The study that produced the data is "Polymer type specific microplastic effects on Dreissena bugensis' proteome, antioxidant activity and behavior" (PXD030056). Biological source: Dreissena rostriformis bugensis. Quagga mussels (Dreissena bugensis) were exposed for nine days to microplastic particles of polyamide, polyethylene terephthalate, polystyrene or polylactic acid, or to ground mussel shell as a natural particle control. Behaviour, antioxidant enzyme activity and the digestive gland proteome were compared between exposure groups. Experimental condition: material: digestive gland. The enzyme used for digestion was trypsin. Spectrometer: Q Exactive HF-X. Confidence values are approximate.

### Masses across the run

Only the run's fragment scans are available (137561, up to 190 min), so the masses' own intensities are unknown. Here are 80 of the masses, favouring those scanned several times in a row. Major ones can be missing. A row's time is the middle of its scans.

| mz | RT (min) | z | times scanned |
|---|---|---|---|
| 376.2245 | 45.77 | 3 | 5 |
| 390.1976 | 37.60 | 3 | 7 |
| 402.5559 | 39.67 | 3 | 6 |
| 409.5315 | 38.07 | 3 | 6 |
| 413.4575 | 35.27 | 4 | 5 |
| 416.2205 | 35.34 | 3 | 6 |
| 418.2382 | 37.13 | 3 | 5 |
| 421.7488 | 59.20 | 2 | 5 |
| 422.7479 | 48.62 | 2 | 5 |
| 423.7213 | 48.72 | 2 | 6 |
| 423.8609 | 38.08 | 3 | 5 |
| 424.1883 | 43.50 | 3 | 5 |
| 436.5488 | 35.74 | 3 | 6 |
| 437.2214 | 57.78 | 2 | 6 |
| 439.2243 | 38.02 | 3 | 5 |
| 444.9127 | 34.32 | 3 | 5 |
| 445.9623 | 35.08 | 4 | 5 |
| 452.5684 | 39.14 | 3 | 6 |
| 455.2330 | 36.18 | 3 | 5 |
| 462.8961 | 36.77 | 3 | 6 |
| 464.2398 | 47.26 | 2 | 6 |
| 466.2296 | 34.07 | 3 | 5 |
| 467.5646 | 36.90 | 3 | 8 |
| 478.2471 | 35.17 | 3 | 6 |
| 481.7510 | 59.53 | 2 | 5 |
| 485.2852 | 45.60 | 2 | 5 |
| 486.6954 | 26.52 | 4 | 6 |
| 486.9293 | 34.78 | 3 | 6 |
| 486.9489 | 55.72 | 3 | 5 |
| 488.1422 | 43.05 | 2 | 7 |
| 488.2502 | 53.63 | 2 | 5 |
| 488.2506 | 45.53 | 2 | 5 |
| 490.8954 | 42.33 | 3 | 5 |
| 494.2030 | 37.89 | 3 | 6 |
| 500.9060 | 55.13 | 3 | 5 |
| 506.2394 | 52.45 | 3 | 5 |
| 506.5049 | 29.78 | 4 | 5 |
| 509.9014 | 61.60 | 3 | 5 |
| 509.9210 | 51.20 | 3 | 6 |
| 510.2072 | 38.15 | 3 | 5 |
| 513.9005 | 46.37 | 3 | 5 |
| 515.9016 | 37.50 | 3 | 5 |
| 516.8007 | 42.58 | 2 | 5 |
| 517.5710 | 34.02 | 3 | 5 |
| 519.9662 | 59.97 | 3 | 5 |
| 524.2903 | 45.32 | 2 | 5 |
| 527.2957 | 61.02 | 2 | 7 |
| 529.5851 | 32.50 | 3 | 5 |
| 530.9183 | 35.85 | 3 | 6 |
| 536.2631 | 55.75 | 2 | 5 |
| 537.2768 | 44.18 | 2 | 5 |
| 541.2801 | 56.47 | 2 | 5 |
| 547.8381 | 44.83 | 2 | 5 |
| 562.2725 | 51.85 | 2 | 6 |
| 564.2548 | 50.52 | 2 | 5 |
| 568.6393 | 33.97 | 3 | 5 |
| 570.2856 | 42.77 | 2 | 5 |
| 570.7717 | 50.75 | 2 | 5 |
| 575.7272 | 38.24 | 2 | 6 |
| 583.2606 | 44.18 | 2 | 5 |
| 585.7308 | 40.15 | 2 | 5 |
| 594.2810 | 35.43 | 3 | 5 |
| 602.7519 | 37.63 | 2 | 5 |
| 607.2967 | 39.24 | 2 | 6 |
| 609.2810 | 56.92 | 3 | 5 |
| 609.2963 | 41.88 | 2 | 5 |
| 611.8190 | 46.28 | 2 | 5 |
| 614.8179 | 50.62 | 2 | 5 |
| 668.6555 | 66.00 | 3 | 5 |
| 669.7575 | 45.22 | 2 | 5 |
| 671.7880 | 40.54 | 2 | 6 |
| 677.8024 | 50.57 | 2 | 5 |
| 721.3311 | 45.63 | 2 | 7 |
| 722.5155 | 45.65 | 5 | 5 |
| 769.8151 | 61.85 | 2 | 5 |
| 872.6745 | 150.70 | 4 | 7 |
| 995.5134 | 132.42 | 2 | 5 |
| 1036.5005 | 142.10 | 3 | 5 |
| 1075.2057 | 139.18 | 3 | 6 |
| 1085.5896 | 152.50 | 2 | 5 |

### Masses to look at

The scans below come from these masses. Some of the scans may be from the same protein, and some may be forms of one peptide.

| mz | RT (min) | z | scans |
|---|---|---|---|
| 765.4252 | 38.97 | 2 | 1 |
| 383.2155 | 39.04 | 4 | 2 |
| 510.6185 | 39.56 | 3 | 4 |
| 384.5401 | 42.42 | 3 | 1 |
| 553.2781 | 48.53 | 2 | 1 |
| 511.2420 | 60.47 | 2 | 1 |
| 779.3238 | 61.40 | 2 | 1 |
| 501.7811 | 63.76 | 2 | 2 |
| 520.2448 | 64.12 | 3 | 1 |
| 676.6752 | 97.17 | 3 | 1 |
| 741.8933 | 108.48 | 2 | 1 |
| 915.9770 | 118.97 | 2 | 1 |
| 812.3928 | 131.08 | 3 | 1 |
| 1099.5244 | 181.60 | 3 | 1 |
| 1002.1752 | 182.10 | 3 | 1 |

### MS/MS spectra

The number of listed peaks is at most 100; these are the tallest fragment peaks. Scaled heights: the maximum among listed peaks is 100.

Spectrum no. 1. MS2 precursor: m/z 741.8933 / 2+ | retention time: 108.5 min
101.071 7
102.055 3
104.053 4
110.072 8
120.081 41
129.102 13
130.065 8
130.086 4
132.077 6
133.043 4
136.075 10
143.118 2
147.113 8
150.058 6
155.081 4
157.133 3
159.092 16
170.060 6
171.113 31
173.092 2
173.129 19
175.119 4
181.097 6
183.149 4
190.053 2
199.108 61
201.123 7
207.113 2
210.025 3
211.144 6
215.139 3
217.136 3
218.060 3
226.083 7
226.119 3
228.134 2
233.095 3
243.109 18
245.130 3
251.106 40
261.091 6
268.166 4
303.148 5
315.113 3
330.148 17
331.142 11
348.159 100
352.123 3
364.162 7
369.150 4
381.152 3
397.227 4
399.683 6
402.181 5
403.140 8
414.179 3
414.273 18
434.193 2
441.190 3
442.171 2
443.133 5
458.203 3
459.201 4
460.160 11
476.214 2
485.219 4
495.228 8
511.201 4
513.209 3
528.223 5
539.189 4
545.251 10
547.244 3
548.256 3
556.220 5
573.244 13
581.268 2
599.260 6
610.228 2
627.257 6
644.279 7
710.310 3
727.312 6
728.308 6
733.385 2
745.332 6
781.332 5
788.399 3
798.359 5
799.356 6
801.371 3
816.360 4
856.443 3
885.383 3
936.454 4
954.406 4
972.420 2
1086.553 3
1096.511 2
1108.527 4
Ions assigned: nothing assigned
Proposed peptide: no reliable match
Part of the spectrum fits: NQC[Carbamidomethyl]GIATASSFPTM/2 at m/z 742.83, with y1 150.058; b2 243.109; y2 251.106; y3 348.159; b3 403.140; b4 460.160; y4 495.228; b5 573.244; b6 644.279; b7 745.332

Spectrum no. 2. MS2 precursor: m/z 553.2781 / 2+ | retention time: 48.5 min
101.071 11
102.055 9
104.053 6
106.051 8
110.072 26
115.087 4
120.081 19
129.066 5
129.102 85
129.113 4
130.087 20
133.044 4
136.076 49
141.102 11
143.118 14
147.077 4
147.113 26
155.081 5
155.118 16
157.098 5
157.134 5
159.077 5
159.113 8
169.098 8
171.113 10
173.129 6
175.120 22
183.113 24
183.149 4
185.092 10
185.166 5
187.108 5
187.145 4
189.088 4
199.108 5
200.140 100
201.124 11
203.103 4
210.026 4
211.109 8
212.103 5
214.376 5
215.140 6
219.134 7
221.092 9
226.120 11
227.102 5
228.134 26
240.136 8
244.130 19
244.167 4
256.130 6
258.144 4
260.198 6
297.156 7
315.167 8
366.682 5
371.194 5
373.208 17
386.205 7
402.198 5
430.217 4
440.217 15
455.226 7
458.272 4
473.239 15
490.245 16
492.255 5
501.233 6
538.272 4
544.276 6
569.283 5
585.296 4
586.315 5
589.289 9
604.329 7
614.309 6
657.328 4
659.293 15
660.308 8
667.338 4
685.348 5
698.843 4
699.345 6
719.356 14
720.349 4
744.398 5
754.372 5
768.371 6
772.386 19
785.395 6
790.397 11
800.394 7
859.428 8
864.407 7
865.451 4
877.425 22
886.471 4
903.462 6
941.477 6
Ions assigned: immonium Q 101.071; a1 102.055; y1-H2O 129.102; y1-NH3 130.087; y1 147.113; y2-H2O 200.140; y2-NH3 201.124; b2-H2O 240.136; b2 258.144; y3-H2O 315.167; b3 386.205; y4-H2O 402.198; a4 473.239; b4 501.233; precursor-NH3(2+) 544.276; y6-H2O 586.315; y6 604.329; b6-H2O 667.338; b6 685.348; y7 719.356; b7-H2O 754.372; b7 772.386
Proposed peptide: EKQDALSDAK via the M+1 peak (prob. 99%)
Protein: Dynein axonemal heavy chain 2 (DPMN_185003, A0A9D4DL27, Dreissena polymorpha)

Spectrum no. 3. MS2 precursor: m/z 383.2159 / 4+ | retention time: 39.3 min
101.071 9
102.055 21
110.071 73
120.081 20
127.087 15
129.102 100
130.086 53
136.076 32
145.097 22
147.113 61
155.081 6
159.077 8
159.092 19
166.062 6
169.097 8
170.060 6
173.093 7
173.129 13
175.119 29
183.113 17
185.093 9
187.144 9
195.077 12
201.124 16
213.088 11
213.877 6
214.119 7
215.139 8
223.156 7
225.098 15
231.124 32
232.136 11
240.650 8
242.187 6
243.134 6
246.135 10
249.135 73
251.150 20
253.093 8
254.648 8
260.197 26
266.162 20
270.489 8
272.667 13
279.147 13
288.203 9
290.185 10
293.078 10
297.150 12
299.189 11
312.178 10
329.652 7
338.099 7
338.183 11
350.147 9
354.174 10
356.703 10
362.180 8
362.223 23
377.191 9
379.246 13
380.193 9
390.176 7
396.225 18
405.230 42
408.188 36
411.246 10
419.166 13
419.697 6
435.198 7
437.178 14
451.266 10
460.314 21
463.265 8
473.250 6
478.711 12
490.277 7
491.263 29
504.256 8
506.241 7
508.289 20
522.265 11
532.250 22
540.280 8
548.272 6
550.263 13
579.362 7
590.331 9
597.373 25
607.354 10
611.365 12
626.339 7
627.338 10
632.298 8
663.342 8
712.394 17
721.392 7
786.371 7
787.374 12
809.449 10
Ions assigned: immonium E 102.055; immonium H 110.071; b3(3+) 127.087; y1-H2O 129.102; y1-NH3 130.086; y1 147.113; internal SI-CO 173.129; internal SI-H2O 183.113; internal PD-CO 185.093; y3(2+) 187.144; internal SI 201.124; internal PD 213.088; internal VN 214.119; internal LE-CO 215.139; internal HL-CO 223.156; internal HS 225.098; y2-H2O 242.187; internal LE 243.134; b4-NH3(2+) 246.135; b2-NH3 249.135; internal HL 251.150; internal DH 253.093; b4(2+) 254.648; y2 260.197; b2 266.162; y7(3+) 270.489; y5-H2O(2+) 290.185; y5(2+) 299.189; internal HSI 338.183; internal PDH 350.147; y6(2+) 356.703; internal HLE-H2O 362.180; b3-NH3 362.223; b3 379.246; internal HLE 380.193; y7-H2O(2+) 396.225; y7(2+) 405.230; internal PDHS 437.178; internal HSII 451.266; y4 460.314; b4-H2O 490.277; b4-NH3 491.263; b4 508.289; internal PDHSI 550.263; y5-H2O 579.362; b5-NH3 590.331; y5 597.373; b5 607.354; internal PDHSII 663.342; y6 712.394; b6 721.392; y7 809.449
Proposed peptide: KHLEVNPDHSIIK (prob. 99%)
Protein: Histidine kinase/HSP90-like ATPase domain-containing protein (DPMN_094843, A0A9D4L5F0, Dreissena polymorpha)

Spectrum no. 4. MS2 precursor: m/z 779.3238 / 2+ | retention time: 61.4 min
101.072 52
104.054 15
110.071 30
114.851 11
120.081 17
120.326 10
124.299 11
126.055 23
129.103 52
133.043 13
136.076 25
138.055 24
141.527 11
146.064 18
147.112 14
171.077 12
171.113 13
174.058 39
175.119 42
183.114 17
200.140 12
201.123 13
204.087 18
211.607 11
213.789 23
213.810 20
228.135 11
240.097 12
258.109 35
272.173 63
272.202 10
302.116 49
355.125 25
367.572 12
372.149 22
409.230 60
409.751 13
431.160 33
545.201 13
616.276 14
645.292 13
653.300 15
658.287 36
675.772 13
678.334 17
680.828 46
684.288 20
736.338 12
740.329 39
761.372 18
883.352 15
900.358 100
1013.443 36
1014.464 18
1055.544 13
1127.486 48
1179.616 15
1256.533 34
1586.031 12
Ions assigned: immonium Q 101.072; immonium M 104.054; immonium H 110.071; immonium C(cam) 133.043; a1 146.064; b1 174.058; y1 175.119; internal NI-CO 200.140; internal NI 228.135; internal QE-H2O 240.097; internal QE 258.109; y2 272.173; b2 302.116; internal QEN 372.149; y3 409.230; b3 431.160; b4 545.201; y5 653.300; b5 658.287; y11-NH3(2+) 684.288; y6 740.329; y7 900.358; y8 1013.443; y9 1127.486; y10 1256.533
Proposed peptide: [Acetyl]-MQENIC[Carbamidomethyl]SEDHPR (prob. 99%)
Protein: Class II aldolase/adducin N-terminal domain-containing protein (DPMN_001504, A0A9D4ML12, Dreissena polymorpha)

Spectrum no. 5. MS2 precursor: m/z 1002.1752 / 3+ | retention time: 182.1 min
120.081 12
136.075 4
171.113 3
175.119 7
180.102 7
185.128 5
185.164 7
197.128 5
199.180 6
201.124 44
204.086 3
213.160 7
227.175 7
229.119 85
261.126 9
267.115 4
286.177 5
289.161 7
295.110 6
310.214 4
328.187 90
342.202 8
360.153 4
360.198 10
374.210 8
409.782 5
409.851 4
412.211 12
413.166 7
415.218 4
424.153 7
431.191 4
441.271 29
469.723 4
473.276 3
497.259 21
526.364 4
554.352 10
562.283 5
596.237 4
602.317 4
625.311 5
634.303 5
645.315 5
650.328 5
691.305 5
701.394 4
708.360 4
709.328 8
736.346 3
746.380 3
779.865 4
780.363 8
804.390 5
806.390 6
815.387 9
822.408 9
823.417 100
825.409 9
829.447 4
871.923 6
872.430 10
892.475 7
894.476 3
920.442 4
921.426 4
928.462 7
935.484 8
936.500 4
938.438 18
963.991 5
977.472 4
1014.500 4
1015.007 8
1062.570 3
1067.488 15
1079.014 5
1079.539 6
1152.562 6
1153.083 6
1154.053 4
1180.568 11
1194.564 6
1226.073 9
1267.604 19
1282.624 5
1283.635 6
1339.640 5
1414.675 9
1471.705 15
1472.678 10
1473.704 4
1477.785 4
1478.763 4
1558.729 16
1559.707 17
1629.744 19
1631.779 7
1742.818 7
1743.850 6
Ions assigned: immonium F 120.081; y1 175.119; internal AL 185.128; internal LV-CO 185.164; internal LL-CO 199.180; a2 201.124; internal LV 213.160; internal LL 227.175; b2 229.119; internal LM[Oxidation] 261.126; internal M[Oxidation]F-CO 267.115; internal TAL 286.177; y2 289.161; internal M[Oxidation]F 295.110; b3 328.187; y3 360.198; internal LLM[Oxidation] 374.210; y7(2+) 412.211; internal ETAL 415.218; internal M[Oxidation]FE 424.153; b4 441.271; y8(2+) 469.723; internal VLLM[Oxidation] 473.276; y4 497.259; b5 554.352; y5 625.311; y11(2+) 634.303; b6 701.394; y6-H2O 708.360; y6-NH3 709.328; y13(2+) 736.346; y14(2+) 779.865; y7-NH3 806.390; y15(2+) 815.387; y7 823.417; y16(2+) 871.923; y16(2+) iso1 872.430; y8-H2O 920.442; y8-NH3 921.426; y17(2+) 928.462; y8 938.438; y18(2+) 963.991; y19(2+) 1014.500; y19(2+) iso1 1015.007; y9 1067.488; y20(2+) 1079.014; y21(2+) 1152.562; y10 1180.568; y22(2+) 1226.073; y11 1267.604; y23(2+) 1282.624; y12 1414.675; y13 1471.705; y14 1558.729; y15 1629.744; y16 1742.818
Proposed peptide: DLVLLM[Oxidation]FETALLASGFSLEDPTQHANR (prob. 99%)
Protein: Histidine kinase/HSP90-like ATPase domain-containing protein (DPMN_094843, A0A9D4L5F0, Dreissena polymorpha)

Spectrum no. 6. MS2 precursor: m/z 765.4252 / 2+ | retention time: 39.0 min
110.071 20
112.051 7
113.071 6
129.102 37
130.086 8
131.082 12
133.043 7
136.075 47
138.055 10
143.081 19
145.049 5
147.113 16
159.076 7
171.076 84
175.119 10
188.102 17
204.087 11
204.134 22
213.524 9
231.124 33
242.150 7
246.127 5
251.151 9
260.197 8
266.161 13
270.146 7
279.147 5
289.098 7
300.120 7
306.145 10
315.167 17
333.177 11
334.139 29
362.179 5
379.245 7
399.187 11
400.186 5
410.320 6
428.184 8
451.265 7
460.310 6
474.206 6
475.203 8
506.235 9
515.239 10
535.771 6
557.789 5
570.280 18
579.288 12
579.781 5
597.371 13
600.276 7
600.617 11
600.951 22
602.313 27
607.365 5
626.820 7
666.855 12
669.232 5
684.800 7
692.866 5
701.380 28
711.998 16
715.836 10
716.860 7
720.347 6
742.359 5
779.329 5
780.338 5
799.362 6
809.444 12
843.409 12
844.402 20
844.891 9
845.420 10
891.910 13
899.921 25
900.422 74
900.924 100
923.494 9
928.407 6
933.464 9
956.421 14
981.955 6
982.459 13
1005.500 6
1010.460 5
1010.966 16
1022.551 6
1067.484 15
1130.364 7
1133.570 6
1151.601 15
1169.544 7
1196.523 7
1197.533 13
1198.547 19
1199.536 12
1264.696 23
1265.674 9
Same neutral mass as scan 3, at another charge and at about the same time. The peaks in common include scan 3's b2, b3, y1, y2, y4, y5 and y7.
Ions assigned: immonium H 110.071; y1-H2O 129.102; y1-NH3 130.086; y1 147.113; y2 260.197; b2 266.161; b3 379.245; y4 460.310; b9(2+) 535.771; b10-H2O(2+) 570.280; b10(2+) 579.288; y5 597.371; b11-H2O(2+) 626.820; y12-NH3(2+) 692.866; y12(2+) 701.380; y7 809.444; y8 923.494; b8 933.464; y9 1022.551; y10 1151.601; y11 1264.696
Proposed peptide: KHLEVNPDHSIIK (prob. 99%)
Protein: Histidine kinase/HSP90-like ATPase domain-containing protein (DPMN_094843, A0A9D4L5F0, Dreissena polymorpha)

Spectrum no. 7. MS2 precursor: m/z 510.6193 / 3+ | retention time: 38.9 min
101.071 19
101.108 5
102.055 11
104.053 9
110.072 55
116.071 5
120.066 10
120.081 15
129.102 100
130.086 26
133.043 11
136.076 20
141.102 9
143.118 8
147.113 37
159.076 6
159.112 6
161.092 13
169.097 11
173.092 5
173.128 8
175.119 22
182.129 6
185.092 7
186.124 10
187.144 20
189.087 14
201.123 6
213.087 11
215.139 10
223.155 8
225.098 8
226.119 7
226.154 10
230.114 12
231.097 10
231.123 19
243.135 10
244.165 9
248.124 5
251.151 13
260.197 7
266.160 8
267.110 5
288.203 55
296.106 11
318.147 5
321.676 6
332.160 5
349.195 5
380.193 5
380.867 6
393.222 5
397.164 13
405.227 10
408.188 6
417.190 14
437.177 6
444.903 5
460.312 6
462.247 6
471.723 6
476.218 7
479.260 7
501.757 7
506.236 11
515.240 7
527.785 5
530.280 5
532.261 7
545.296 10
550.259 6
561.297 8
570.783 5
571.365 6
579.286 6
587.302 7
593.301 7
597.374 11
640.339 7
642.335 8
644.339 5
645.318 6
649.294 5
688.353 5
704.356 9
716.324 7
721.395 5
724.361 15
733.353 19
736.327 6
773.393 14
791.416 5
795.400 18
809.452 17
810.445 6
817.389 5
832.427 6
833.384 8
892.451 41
Same neutral mass as scan 6, at another charge and at about the same time. Recurring here: that scan's b2, b10(2+), y1, y2, y4, y5 and y7.
Ions assigned: a1 101.108; immonium E 102.055; immonium H 110.072; y1-H2O 129.102; y1-NH3 130.086; y1 147.113; y3(2+) 187.144; y2 260.197; b2 266.160; y7(2+) 405.227; y4 460.312; y8(2+) 462.247; b10-NH3(2+) 570.783; b10(2+) 579.286; y5 597.374; b6 721.395; y7 809.452
Proposed peptide: KHLEVNPDHSIIK (prob. 99%)
Protein: Histidine kinase/HSP90-like ATPase domain-containing protein (DPMN_094843, A0A9D4L5F0, Dreissena polymorpha)
Another precursor seems to contribute: C[Carbamidomethyl]YNC[Carbamidomethyl]NETGHFAR/3 at m/z 510.21, with y1 175.119; y3 393.222; y4 530.280; y5 587.302; y6 688.353; y7 817.389

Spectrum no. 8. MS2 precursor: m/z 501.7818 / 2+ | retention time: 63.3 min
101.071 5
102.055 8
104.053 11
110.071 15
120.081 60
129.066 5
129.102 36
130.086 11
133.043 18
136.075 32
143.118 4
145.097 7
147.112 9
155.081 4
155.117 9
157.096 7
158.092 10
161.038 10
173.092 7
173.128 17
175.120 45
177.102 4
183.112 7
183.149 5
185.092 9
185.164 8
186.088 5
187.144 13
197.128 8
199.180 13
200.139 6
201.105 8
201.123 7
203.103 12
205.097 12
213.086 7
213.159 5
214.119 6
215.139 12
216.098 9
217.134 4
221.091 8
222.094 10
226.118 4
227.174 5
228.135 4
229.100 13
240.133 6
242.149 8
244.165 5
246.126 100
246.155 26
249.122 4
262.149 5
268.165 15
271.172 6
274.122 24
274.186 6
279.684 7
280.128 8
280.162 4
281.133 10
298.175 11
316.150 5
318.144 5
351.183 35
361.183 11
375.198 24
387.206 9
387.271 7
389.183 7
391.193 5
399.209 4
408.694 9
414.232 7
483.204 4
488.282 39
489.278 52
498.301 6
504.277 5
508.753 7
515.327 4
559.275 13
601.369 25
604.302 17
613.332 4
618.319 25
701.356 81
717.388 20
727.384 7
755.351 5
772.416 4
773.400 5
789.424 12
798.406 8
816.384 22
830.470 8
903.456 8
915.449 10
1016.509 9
Ions assigned: immonium E 102.055; a2 145.097; b2-H2O 155.081; y1-NH3 158.092; b2 173.092; y1 175.120; y2 262.149; b3-H2O 268.165; y3 391.193; y4 504.277; y5 618.319; y6 717.388; y7 830.470
Proposed peptide: ATLVNIESR (prob. 90%)
Protein: C-type lectin domain-containing protein (DPMN_186886, A0A9D4DPX4, Dreissena polymorpha)

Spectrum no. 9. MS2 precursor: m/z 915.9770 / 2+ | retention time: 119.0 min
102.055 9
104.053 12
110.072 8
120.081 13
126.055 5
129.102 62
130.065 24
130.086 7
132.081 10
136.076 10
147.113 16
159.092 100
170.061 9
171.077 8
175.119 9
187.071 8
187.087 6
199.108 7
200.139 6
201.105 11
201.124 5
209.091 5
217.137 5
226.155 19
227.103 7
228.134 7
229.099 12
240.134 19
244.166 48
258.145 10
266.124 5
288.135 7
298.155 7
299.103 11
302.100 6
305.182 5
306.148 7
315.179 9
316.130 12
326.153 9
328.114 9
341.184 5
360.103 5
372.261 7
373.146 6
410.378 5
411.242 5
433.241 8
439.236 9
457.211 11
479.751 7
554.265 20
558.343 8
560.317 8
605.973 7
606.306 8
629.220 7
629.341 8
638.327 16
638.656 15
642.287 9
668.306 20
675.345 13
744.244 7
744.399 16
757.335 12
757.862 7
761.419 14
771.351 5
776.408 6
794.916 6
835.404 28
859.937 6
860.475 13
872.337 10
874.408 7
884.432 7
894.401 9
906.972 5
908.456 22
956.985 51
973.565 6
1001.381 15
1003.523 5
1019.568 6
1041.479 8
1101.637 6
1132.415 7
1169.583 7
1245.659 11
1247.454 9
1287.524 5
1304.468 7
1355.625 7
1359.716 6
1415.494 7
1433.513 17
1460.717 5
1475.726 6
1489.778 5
Ions assigned: immonium E 102.055; y1-H2O 129.102; y1-NH3 130.086; y1 147.113; b3-H2O 240.134; b3 258.145; y3 305.182; y4 433.241; y7 761.419; y8 860.475; precursor-H2O(2+) 906.972; y9 973.565; y10 1101.637; y13 1460.717
Proposed peptide: GSLLDDEQLVNTLQASK (prob. 90%)
Protein: Dynein axonemal heavy chain 2 (DPMN_185003, A0A9D4DL27, Dreissena polymorpha)

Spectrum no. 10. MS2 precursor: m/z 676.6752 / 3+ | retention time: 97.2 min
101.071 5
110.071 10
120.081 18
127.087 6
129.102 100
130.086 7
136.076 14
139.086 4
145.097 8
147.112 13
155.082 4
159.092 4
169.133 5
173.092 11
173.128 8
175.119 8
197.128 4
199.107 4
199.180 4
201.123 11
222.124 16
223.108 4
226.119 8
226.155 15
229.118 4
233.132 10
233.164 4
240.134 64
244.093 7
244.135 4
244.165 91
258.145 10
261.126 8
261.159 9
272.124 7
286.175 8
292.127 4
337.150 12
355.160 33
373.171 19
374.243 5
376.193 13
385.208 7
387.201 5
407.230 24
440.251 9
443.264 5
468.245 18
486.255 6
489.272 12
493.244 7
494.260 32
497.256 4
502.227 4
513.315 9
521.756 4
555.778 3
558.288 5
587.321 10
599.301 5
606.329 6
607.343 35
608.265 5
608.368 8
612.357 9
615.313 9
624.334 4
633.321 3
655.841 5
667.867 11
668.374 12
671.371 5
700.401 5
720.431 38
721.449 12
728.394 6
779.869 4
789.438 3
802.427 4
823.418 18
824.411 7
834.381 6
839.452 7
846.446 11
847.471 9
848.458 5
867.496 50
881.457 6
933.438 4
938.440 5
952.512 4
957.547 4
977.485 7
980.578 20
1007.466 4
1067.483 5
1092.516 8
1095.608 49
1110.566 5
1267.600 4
Relative to scan 5, this peptide measures about 976.50 Da lighter. Recurring here: that scan's y1, y4, y7, y8, y9, y11 and y14(2+).
Ions assigned: immonium Q 101.071; immonium H 110.071; immonium F 120.081; a2 145.097; b2-H2O 155.082; b2 173.092; y1 175.119; b3 286.175; y4 497.256; y14(2+) 779.869; y7 823.418; b9 848.458; y8 938.440; y9 1067.483; y11 1267.600
Proposed peptide: TALLASGFSLEDPTQHANR (prob. 85%) or something unlisted (prob. 15%)
Protein: Histidine kinase/HSP90-like ATPase domain-containing protein (DPMN_094843, A0A9D4L5F0, Dreissena polymorpha)

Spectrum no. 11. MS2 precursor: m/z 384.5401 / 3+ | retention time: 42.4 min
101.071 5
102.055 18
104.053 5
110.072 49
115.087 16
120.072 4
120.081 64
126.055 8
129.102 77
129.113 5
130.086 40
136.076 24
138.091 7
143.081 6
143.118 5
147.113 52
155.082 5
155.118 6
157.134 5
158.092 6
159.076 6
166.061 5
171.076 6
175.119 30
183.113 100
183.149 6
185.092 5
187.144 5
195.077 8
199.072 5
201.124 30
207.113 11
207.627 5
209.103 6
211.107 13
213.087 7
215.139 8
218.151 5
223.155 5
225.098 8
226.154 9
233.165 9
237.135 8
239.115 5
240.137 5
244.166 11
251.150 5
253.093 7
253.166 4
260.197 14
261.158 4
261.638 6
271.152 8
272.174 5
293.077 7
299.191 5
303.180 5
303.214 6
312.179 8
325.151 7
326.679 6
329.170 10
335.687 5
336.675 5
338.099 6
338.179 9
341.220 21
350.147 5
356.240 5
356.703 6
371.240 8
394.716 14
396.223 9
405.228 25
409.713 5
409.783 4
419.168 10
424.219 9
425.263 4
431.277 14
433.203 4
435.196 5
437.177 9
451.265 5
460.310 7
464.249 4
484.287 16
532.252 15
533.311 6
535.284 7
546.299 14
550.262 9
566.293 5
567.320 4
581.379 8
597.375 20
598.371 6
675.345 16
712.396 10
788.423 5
Relative to scan 3, this peptide measures about 378.24 Da lighter. The peaks in common include scan 3's y2, y3(2+), y4, y5, y5(2+), y6, y6(2+) and y7(2+).
Ions assigned: a1 102.055; immonium H 110.072; y1-H2O 129.102; y1-NH3 130.086; y1 147.113; y3(2+) 187.144; a2 201.124; b2-H2O 211.107; y2 260.197; y5(2+) 299.191; b3-H2O 325.151; internal PDH 350.147; y6(2+) 356.703; y7-H2O(2+) 396.223; y7(2+) 405.228; internal PDHS 437.177; internal HSII 451.265; y4 460.310; internal PDHSI 550.262; y5 597.375; y6 712.396
Proposed peptide: EVNPDHSIIK (prob. 99%)
Protein: Histidine kinase/HSP90-like ATPase domain-containing protein (DPMN_094843, A0A9D4L5F0, Dreissena polymorpha)

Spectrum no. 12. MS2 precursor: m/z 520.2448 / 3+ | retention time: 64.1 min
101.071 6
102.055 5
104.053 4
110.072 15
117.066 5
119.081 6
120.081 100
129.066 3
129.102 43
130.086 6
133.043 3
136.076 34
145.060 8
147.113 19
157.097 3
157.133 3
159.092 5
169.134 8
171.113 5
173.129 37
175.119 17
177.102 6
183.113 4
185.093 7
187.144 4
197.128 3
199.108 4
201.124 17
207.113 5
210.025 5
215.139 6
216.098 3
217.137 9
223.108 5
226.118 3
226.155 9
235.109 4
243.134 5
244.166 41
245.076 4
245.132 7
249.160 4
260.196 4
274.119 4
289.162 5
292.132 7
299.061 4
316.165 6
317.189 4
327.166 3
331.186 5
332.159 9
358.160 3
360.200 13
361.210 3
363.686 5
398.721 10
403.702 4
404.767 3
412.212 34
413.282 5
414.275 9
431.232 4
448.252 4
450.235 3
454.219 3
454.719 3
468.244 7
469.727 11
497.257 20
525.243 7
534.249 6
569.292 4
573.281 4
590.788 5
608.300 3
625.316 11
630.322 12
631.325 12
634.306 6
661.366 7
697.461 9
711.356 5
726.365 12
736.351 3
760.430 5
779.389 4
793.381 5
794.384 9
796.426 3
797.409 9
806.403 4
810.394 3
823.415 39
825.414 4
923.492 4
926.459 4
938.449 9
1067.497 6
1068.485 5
Relative to scan 10, this peptide measures about 469.29 Da lighter. The peaks in common include scan 10's y1, y4, y7, y8 and y9.
Ions assigned: immonium Q 101.071; immonium E 102.055; immonium H 110.072; a2 117.066; immonium F 120.081; b2 145.060; y1 175.119; b3-H2O 274.119; y2 289.162; b3 292.132; internal PTQ 327.166; internal LED 358.160; y3 360.200; y6(2+) 363.686; y7-NH3(2+) 403.702; y7(2+) 412.212; y8(2+) 469.727; y4 497.257; y9-H2O(2+) 525.243; y9(2+) 534.249; y10(2+) 590.788; y5 625.316; y11(2+) 634.306; y6 726.365; y13(2+) 736.351; y7 823.415; y8 938.449; y9 1067.497
Proposed peptide: SGFSLEDPTQHANR (prob. 99%)
Protein: Histidine kinase/HSP90-like ATPase domain-containing protein (DPMN_094843, A0A9D4L5F0, Dreissena polymorpha)

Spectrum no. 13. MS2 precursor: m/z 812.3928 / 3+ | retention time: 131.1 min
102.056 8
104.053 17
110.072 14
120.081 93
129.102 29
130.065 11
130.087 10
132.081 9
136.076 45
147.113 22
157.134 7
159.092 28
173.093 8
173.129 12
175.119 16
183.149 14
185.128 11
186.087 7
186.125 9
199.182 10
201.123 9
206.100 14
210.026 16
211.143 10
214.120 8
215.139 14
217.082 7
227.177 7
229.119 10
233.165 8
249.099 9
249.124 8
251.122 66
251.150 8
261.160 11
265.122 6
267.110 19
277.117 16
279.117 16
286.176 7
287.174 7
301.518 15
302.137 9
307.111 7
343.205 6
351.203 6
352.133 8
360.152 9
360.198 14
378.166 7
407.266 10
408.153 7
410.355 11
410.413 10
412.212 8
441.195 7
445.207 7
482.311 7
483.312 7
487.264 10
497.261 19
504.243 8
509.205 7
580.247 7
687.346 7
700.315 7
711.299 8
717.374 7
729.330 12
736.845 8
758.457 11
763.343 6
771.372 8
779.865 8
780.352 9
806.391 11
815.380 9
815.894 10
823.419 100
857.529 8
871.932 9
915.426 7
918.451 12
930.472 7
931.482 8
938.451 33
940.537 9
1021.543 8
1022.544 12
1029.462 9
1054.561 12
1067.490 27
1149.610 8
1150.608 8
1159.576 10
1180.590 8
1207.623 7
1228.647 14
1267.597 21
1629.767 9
Against scan 10, this peptide measures about 407.15 Da heavier. Shared peaks include scan 10's y1, y4, y7, y8, y9, y11 and y14(2+). Shifted by that mass: scan 10's b2 to 580.247 (b5 here).
Ions assigned: immonium E 102.056; immonium M 104.053; immonium H 110.072; immonium F 120.081; y1 175.119; a2 251.122; b2 279.117; internal TAL 286.176; internal ETA 302.137; y3 360.198; internal FET 378.166; b3 408.153; y7(2+) 412.212; y4 497.261; b4 509.205; b5 580.247; y14(2+) 779.865; precursor-H2O(3+) 806.391; y15(2+) 815.380; y7 823.419; y16(2+) 871.932; y8 938.451; y9 1067.490; y10 1180.590; y11 1267.597; y15 1629.767
Proposed peptide: MFETALLASGFSLEDPTQHANR (prob. 99%)
Protein: Histidine kinase/HSP90-like ATPase domain-containing protein (DPMN_094843, A0A9D4L5F0, Dreissena polymorpha)

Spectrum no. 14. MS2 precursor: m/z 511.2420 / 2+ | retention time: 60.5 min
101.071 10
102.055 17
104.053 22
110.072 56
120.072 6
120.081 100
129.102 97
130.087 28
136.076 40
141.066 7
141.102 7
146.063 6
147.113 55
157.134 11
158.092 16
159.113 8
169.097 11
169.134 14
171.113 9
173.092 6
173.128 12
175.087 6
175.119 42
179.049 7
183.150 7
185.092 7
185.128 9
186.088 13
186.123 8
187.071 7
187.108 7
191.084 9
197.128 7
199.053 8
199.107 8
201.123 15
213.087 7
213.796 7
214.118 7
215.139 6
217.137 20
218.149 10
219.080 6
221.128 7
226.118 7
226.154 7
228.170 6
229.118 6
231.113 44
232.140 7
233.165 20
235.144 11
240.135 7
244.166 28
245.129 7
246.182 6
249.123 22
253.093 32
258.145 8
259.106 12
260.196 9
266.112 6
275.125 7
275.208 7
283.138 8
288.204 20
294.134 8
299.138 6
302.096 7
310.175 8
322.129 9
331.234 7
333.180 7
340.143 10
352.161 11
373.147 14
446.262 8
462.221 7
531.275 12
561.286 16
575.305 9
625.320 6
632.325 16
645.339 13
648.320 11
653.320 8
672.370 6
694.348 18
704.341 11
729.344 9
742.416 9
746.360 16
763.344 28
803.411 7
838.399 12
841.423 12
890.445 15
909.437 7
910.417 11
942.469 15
Ions assigned: immonium E 102.055; immonium M 104.053; y1-H2O 129.102; y1-NH3 130.087; y1 147.113; a2 191.084; y2-NH3 201.123; y2 218.149; b2 219.080; y3 333.180; y4 462.221; y5 575.305; y6 704.341; y7 803.411; y8 890.445
Proposed peptide: MSVELEDAK (prob. 90%)
Protein: Dynein axonemal heavy chain 2 (DPMN_185003, A0A9D4DL27, Dreissena polymorpha)

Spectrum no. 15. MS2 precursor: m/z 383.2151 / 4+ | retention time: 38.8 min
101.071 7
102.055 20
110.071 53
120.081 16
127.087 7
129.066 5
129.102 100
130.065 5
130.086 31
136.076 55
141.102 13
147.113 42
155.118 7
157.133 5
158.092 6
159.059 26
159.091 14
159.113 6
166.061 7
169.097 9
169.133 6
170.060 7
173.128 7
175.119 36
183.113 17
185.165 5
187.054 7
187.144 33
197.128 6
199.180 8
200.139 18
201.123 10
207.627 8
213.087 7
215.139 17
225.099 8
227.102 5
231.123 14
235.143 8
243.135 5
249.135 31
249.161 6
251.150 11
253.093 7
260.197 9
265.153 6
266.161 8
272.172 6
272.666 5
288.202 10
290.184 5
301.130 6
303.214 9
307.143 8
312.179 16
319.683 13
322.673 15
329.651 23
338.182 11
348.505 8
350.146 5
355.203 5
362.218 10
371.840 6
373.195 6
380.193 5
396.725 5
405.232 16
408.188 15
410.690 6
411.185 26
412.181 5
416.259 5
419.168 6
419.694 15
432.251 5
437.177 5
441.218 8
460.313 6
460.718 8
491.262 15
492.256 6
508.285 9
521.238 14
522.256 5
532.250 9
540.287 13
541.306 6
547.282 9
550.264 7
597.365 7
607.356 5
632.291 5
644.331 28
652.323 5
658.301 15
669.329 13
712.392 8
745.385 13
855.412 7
Same precursor as scan 3 and at about the same time. The peaks in common include scan 3's b5, y1, y2, y3(2+), y4, y5, y6 and y7(2+).
Ions assigned: immonium E 102.055; immonium H 110.071; b3(3+) 127.087; y1-H2O 129.102; y1-NH3 130.086; y1 147.113; y3(2+) 187.144; b2-NH3 249.135; y2 260.197; b2 266.161; y5-H2O(2+) 290.184; internal HSI 338.182; internal PDH 350.146; b3-NH3 362.218; internal HLE 380.193; y7(2+) 405.232; internal PDHS 437.177; y4 460.313; b4-NH3 491.262; b4 508.285; internal PDHSI 550.264; y5 597.365; b5 607.356; y6 712.392
Proposed peptide: KHLEVNPDHSIIK (prob. 99%)
Protein: Histidine kinase/HSP90-like ATPase domain-containing protein (DPMN_094843, A0A9D4L5F0, Dreissena polymorpha)
Another precursor seems to contribute: YKWEVEHR/3 at m/z 382.86, with y1 175.119; y2 312.179; y3 441.218; y4 540.287; y5 669.329; y6 855.412

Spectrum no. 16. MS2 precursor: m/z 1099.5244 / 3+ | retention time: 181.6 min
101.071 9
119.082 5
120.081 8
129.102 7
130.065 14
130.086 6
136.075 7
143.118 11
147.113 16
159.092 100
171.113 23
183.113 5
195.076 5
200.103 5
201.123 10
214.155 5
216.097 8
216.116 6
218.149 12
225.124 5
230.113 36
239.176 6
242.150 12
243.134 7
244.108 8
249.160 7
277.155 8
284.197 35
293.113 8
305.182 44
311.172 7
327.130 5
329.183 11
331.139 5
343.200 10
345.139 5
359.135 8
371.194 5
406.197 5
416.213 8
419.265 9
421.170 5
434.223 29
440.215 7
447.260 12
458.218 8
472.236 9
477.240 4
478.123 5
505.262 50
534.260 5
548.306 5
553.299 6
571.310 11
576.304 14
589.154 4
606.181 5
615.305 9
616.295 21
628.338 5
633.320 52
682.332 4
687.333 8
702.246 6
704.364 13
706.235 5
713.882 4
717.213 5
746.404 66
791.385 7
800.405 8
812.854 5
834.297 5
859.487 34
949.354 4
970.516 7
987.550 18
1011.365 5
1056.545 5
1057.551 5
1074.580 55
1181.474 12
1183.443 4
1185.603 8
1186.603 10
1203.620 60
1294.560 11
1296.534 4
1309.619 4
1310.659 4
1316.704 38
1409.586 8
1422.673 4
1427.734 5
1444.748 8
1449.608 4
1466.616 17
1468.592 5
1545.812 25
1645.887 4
Ions assigned: immonium Q 101.071; y1-H2O 129.102; y1-NH3 130.086; immonium Y 136.075; a2 143.118; y1 147.113; immonium W 159.092; b2 171.113; internal QA 200.103; y2-NH3 201.123; internal QL-CO 214.155; internal QS 216.097; y2 218.149; internal LE-H2O 225.124; internal TQ 230.113; internal QL 242.150; internal LE 243.134; internal GW 244.108; internal LY-CO 249.160; internal LY 277.155; b3 284.197; internal YE 293.113; y3 305.182; internal VTQ-H2O 311.172; internal EQS-H2O 327.130; internal VTQ 329.183; internal TQL 343.200; internal EQS 345.139; internal DGW 359.135; internal QLE 371.194; internal LYE 406.197; y4-H2O 416.213; a4 419.265; internal YEQ 421.170; y4 434.223; b4 447.260; internal TQLE 472.236; internal SC[Carbamidomethyl]DD 478.123; y5 505.262; a5 548.306; b5 576.304; y6-H2O 615.305; y6-NH3 616.295; y6 633.320; b6-NH3 687.333; b6 704.364; y13-H2O(2+) 713.882; y7 746.404; b7 791.385; y8 859.487; y9-NH3 970.516; y9 987.550; y10-NH3 1057.551; y10 1074.580; b10 1181.474; y11-H2O 1185.603; y11-NH3 1186.603; y11 1203.620; b11 1294.560; y12 1316.704; b12 1409.586; y13-NH3 1427.734; b13 1466.616; y14 1545.812
Proposed peptide: AVLYEQSC[Carbamidomethyl]DDIDGWVTQLESQIIQAESAK (prob. 99%)
Protein: Uncharacterized protein (DPMN_099610, A0A9D4LFY0, Dreissena polymorpha)

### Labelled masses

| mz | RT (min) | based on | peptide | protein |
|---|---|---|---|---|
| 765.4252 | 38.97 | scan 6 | KHLEVNPDHSIIK | Histidine kinase/HSP90-like ATPase domain-containing protein (A0A9D4L5F0) |
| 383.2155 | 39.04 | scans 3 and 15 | KHLEVNPDHSIIK | Histidine kinase/HSP90-like ATPase domain-containing protein (A0A9D4L5F0) |
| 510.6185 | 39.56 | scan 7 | KHLEVNPDHSIIK | Histidine kinase/HSP90-like ATPase domain-containing protein (A0A9D4L5F0) |
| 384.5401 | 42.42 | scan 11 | EVNPDHSIIK | Histidine kinase/HSP90-like ATPase domain-containing protein (A0A9D4L5F0) |
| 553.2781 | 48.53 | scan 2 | EKQDALSDAK via the M+1 peak | Dynein axonemal heavy chain 2 (A0A9D4DL27) |
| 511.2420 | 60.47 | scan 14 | MSVELEDAK | Dynein axonemal heavy chain 2 (A0A9D4DL27) |
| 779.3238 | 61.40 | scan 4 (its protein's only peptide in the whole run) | [Acetyl]-MQENIC[Carbamidomethyl]SEDHPR | Class II aldolase/adducin N-terminal domain-containing protein (A0A9D4ML12) (rests on one peptide) |
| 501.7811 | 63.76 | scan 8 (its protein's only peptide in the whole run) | ATLVNIESR | C-type lectin domain-containing protein (A0A9D4DPX4) (rests on one peptide) |
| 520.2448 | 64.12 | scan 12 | SGFSLEDPTQHANR | Histidine kinase/HSP90-like ATPase domain-containing protein (A0A9D4L5F0) |
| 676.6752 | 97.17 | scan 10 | TALLASGFSLEDPTQHANR | Histidine kinase/HSP90-like ATPase domain-containing protein (A0A9D4L5F0) |
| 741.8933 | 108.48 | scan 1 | unlabelled | - |
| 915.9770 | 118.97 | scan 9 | GSLLDDEQLVNTLQASK | Dynein axonemal heavy chain 2 (A0A9D4DL27) |
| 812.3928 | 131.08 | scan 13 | MFETALLASGFSLEDPTQHANR | Histidine kinase/HSP90-like ATPase domain-containing protein (A0A9D4L5F0) |
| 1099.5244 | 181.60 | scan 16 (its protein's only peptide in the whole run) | AVLYEQSC[Carbamidomethyl]DDIDGWVTQLESQIIQAESAK | Uncharacterized protein (A0A9D4LFY0) (rests on one peptide) |
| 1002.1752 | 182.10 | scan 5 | DLVLLM[Oxidation]FETALLASGFSLEDPTQHANR | Histidine kinase/HSP90-like ATPase domain-containing protein (A0A9D4L5F0) |

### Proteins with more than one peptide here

- Scans 2, 9 and 14: 3 peptides of Dynein axonemal heavy chain 2 (DPMN_185003, A0A9D4DL27, Dreissena polymorpha). These scans cover residues 1853-1861, 2058-2067 and 2393-2409 of its 2679 residues.
- Scans 3, 5, 6, 7, 10, 11, 12, 13 and 15: 6 peptides of Histidine kinase/HSP90-like ATPase domain-containing protein (DPMN_094843, A0A9D4L5F0, Dreissena polymorpha). These scans cover residues 622-634 and 651-677 of its 724 residues.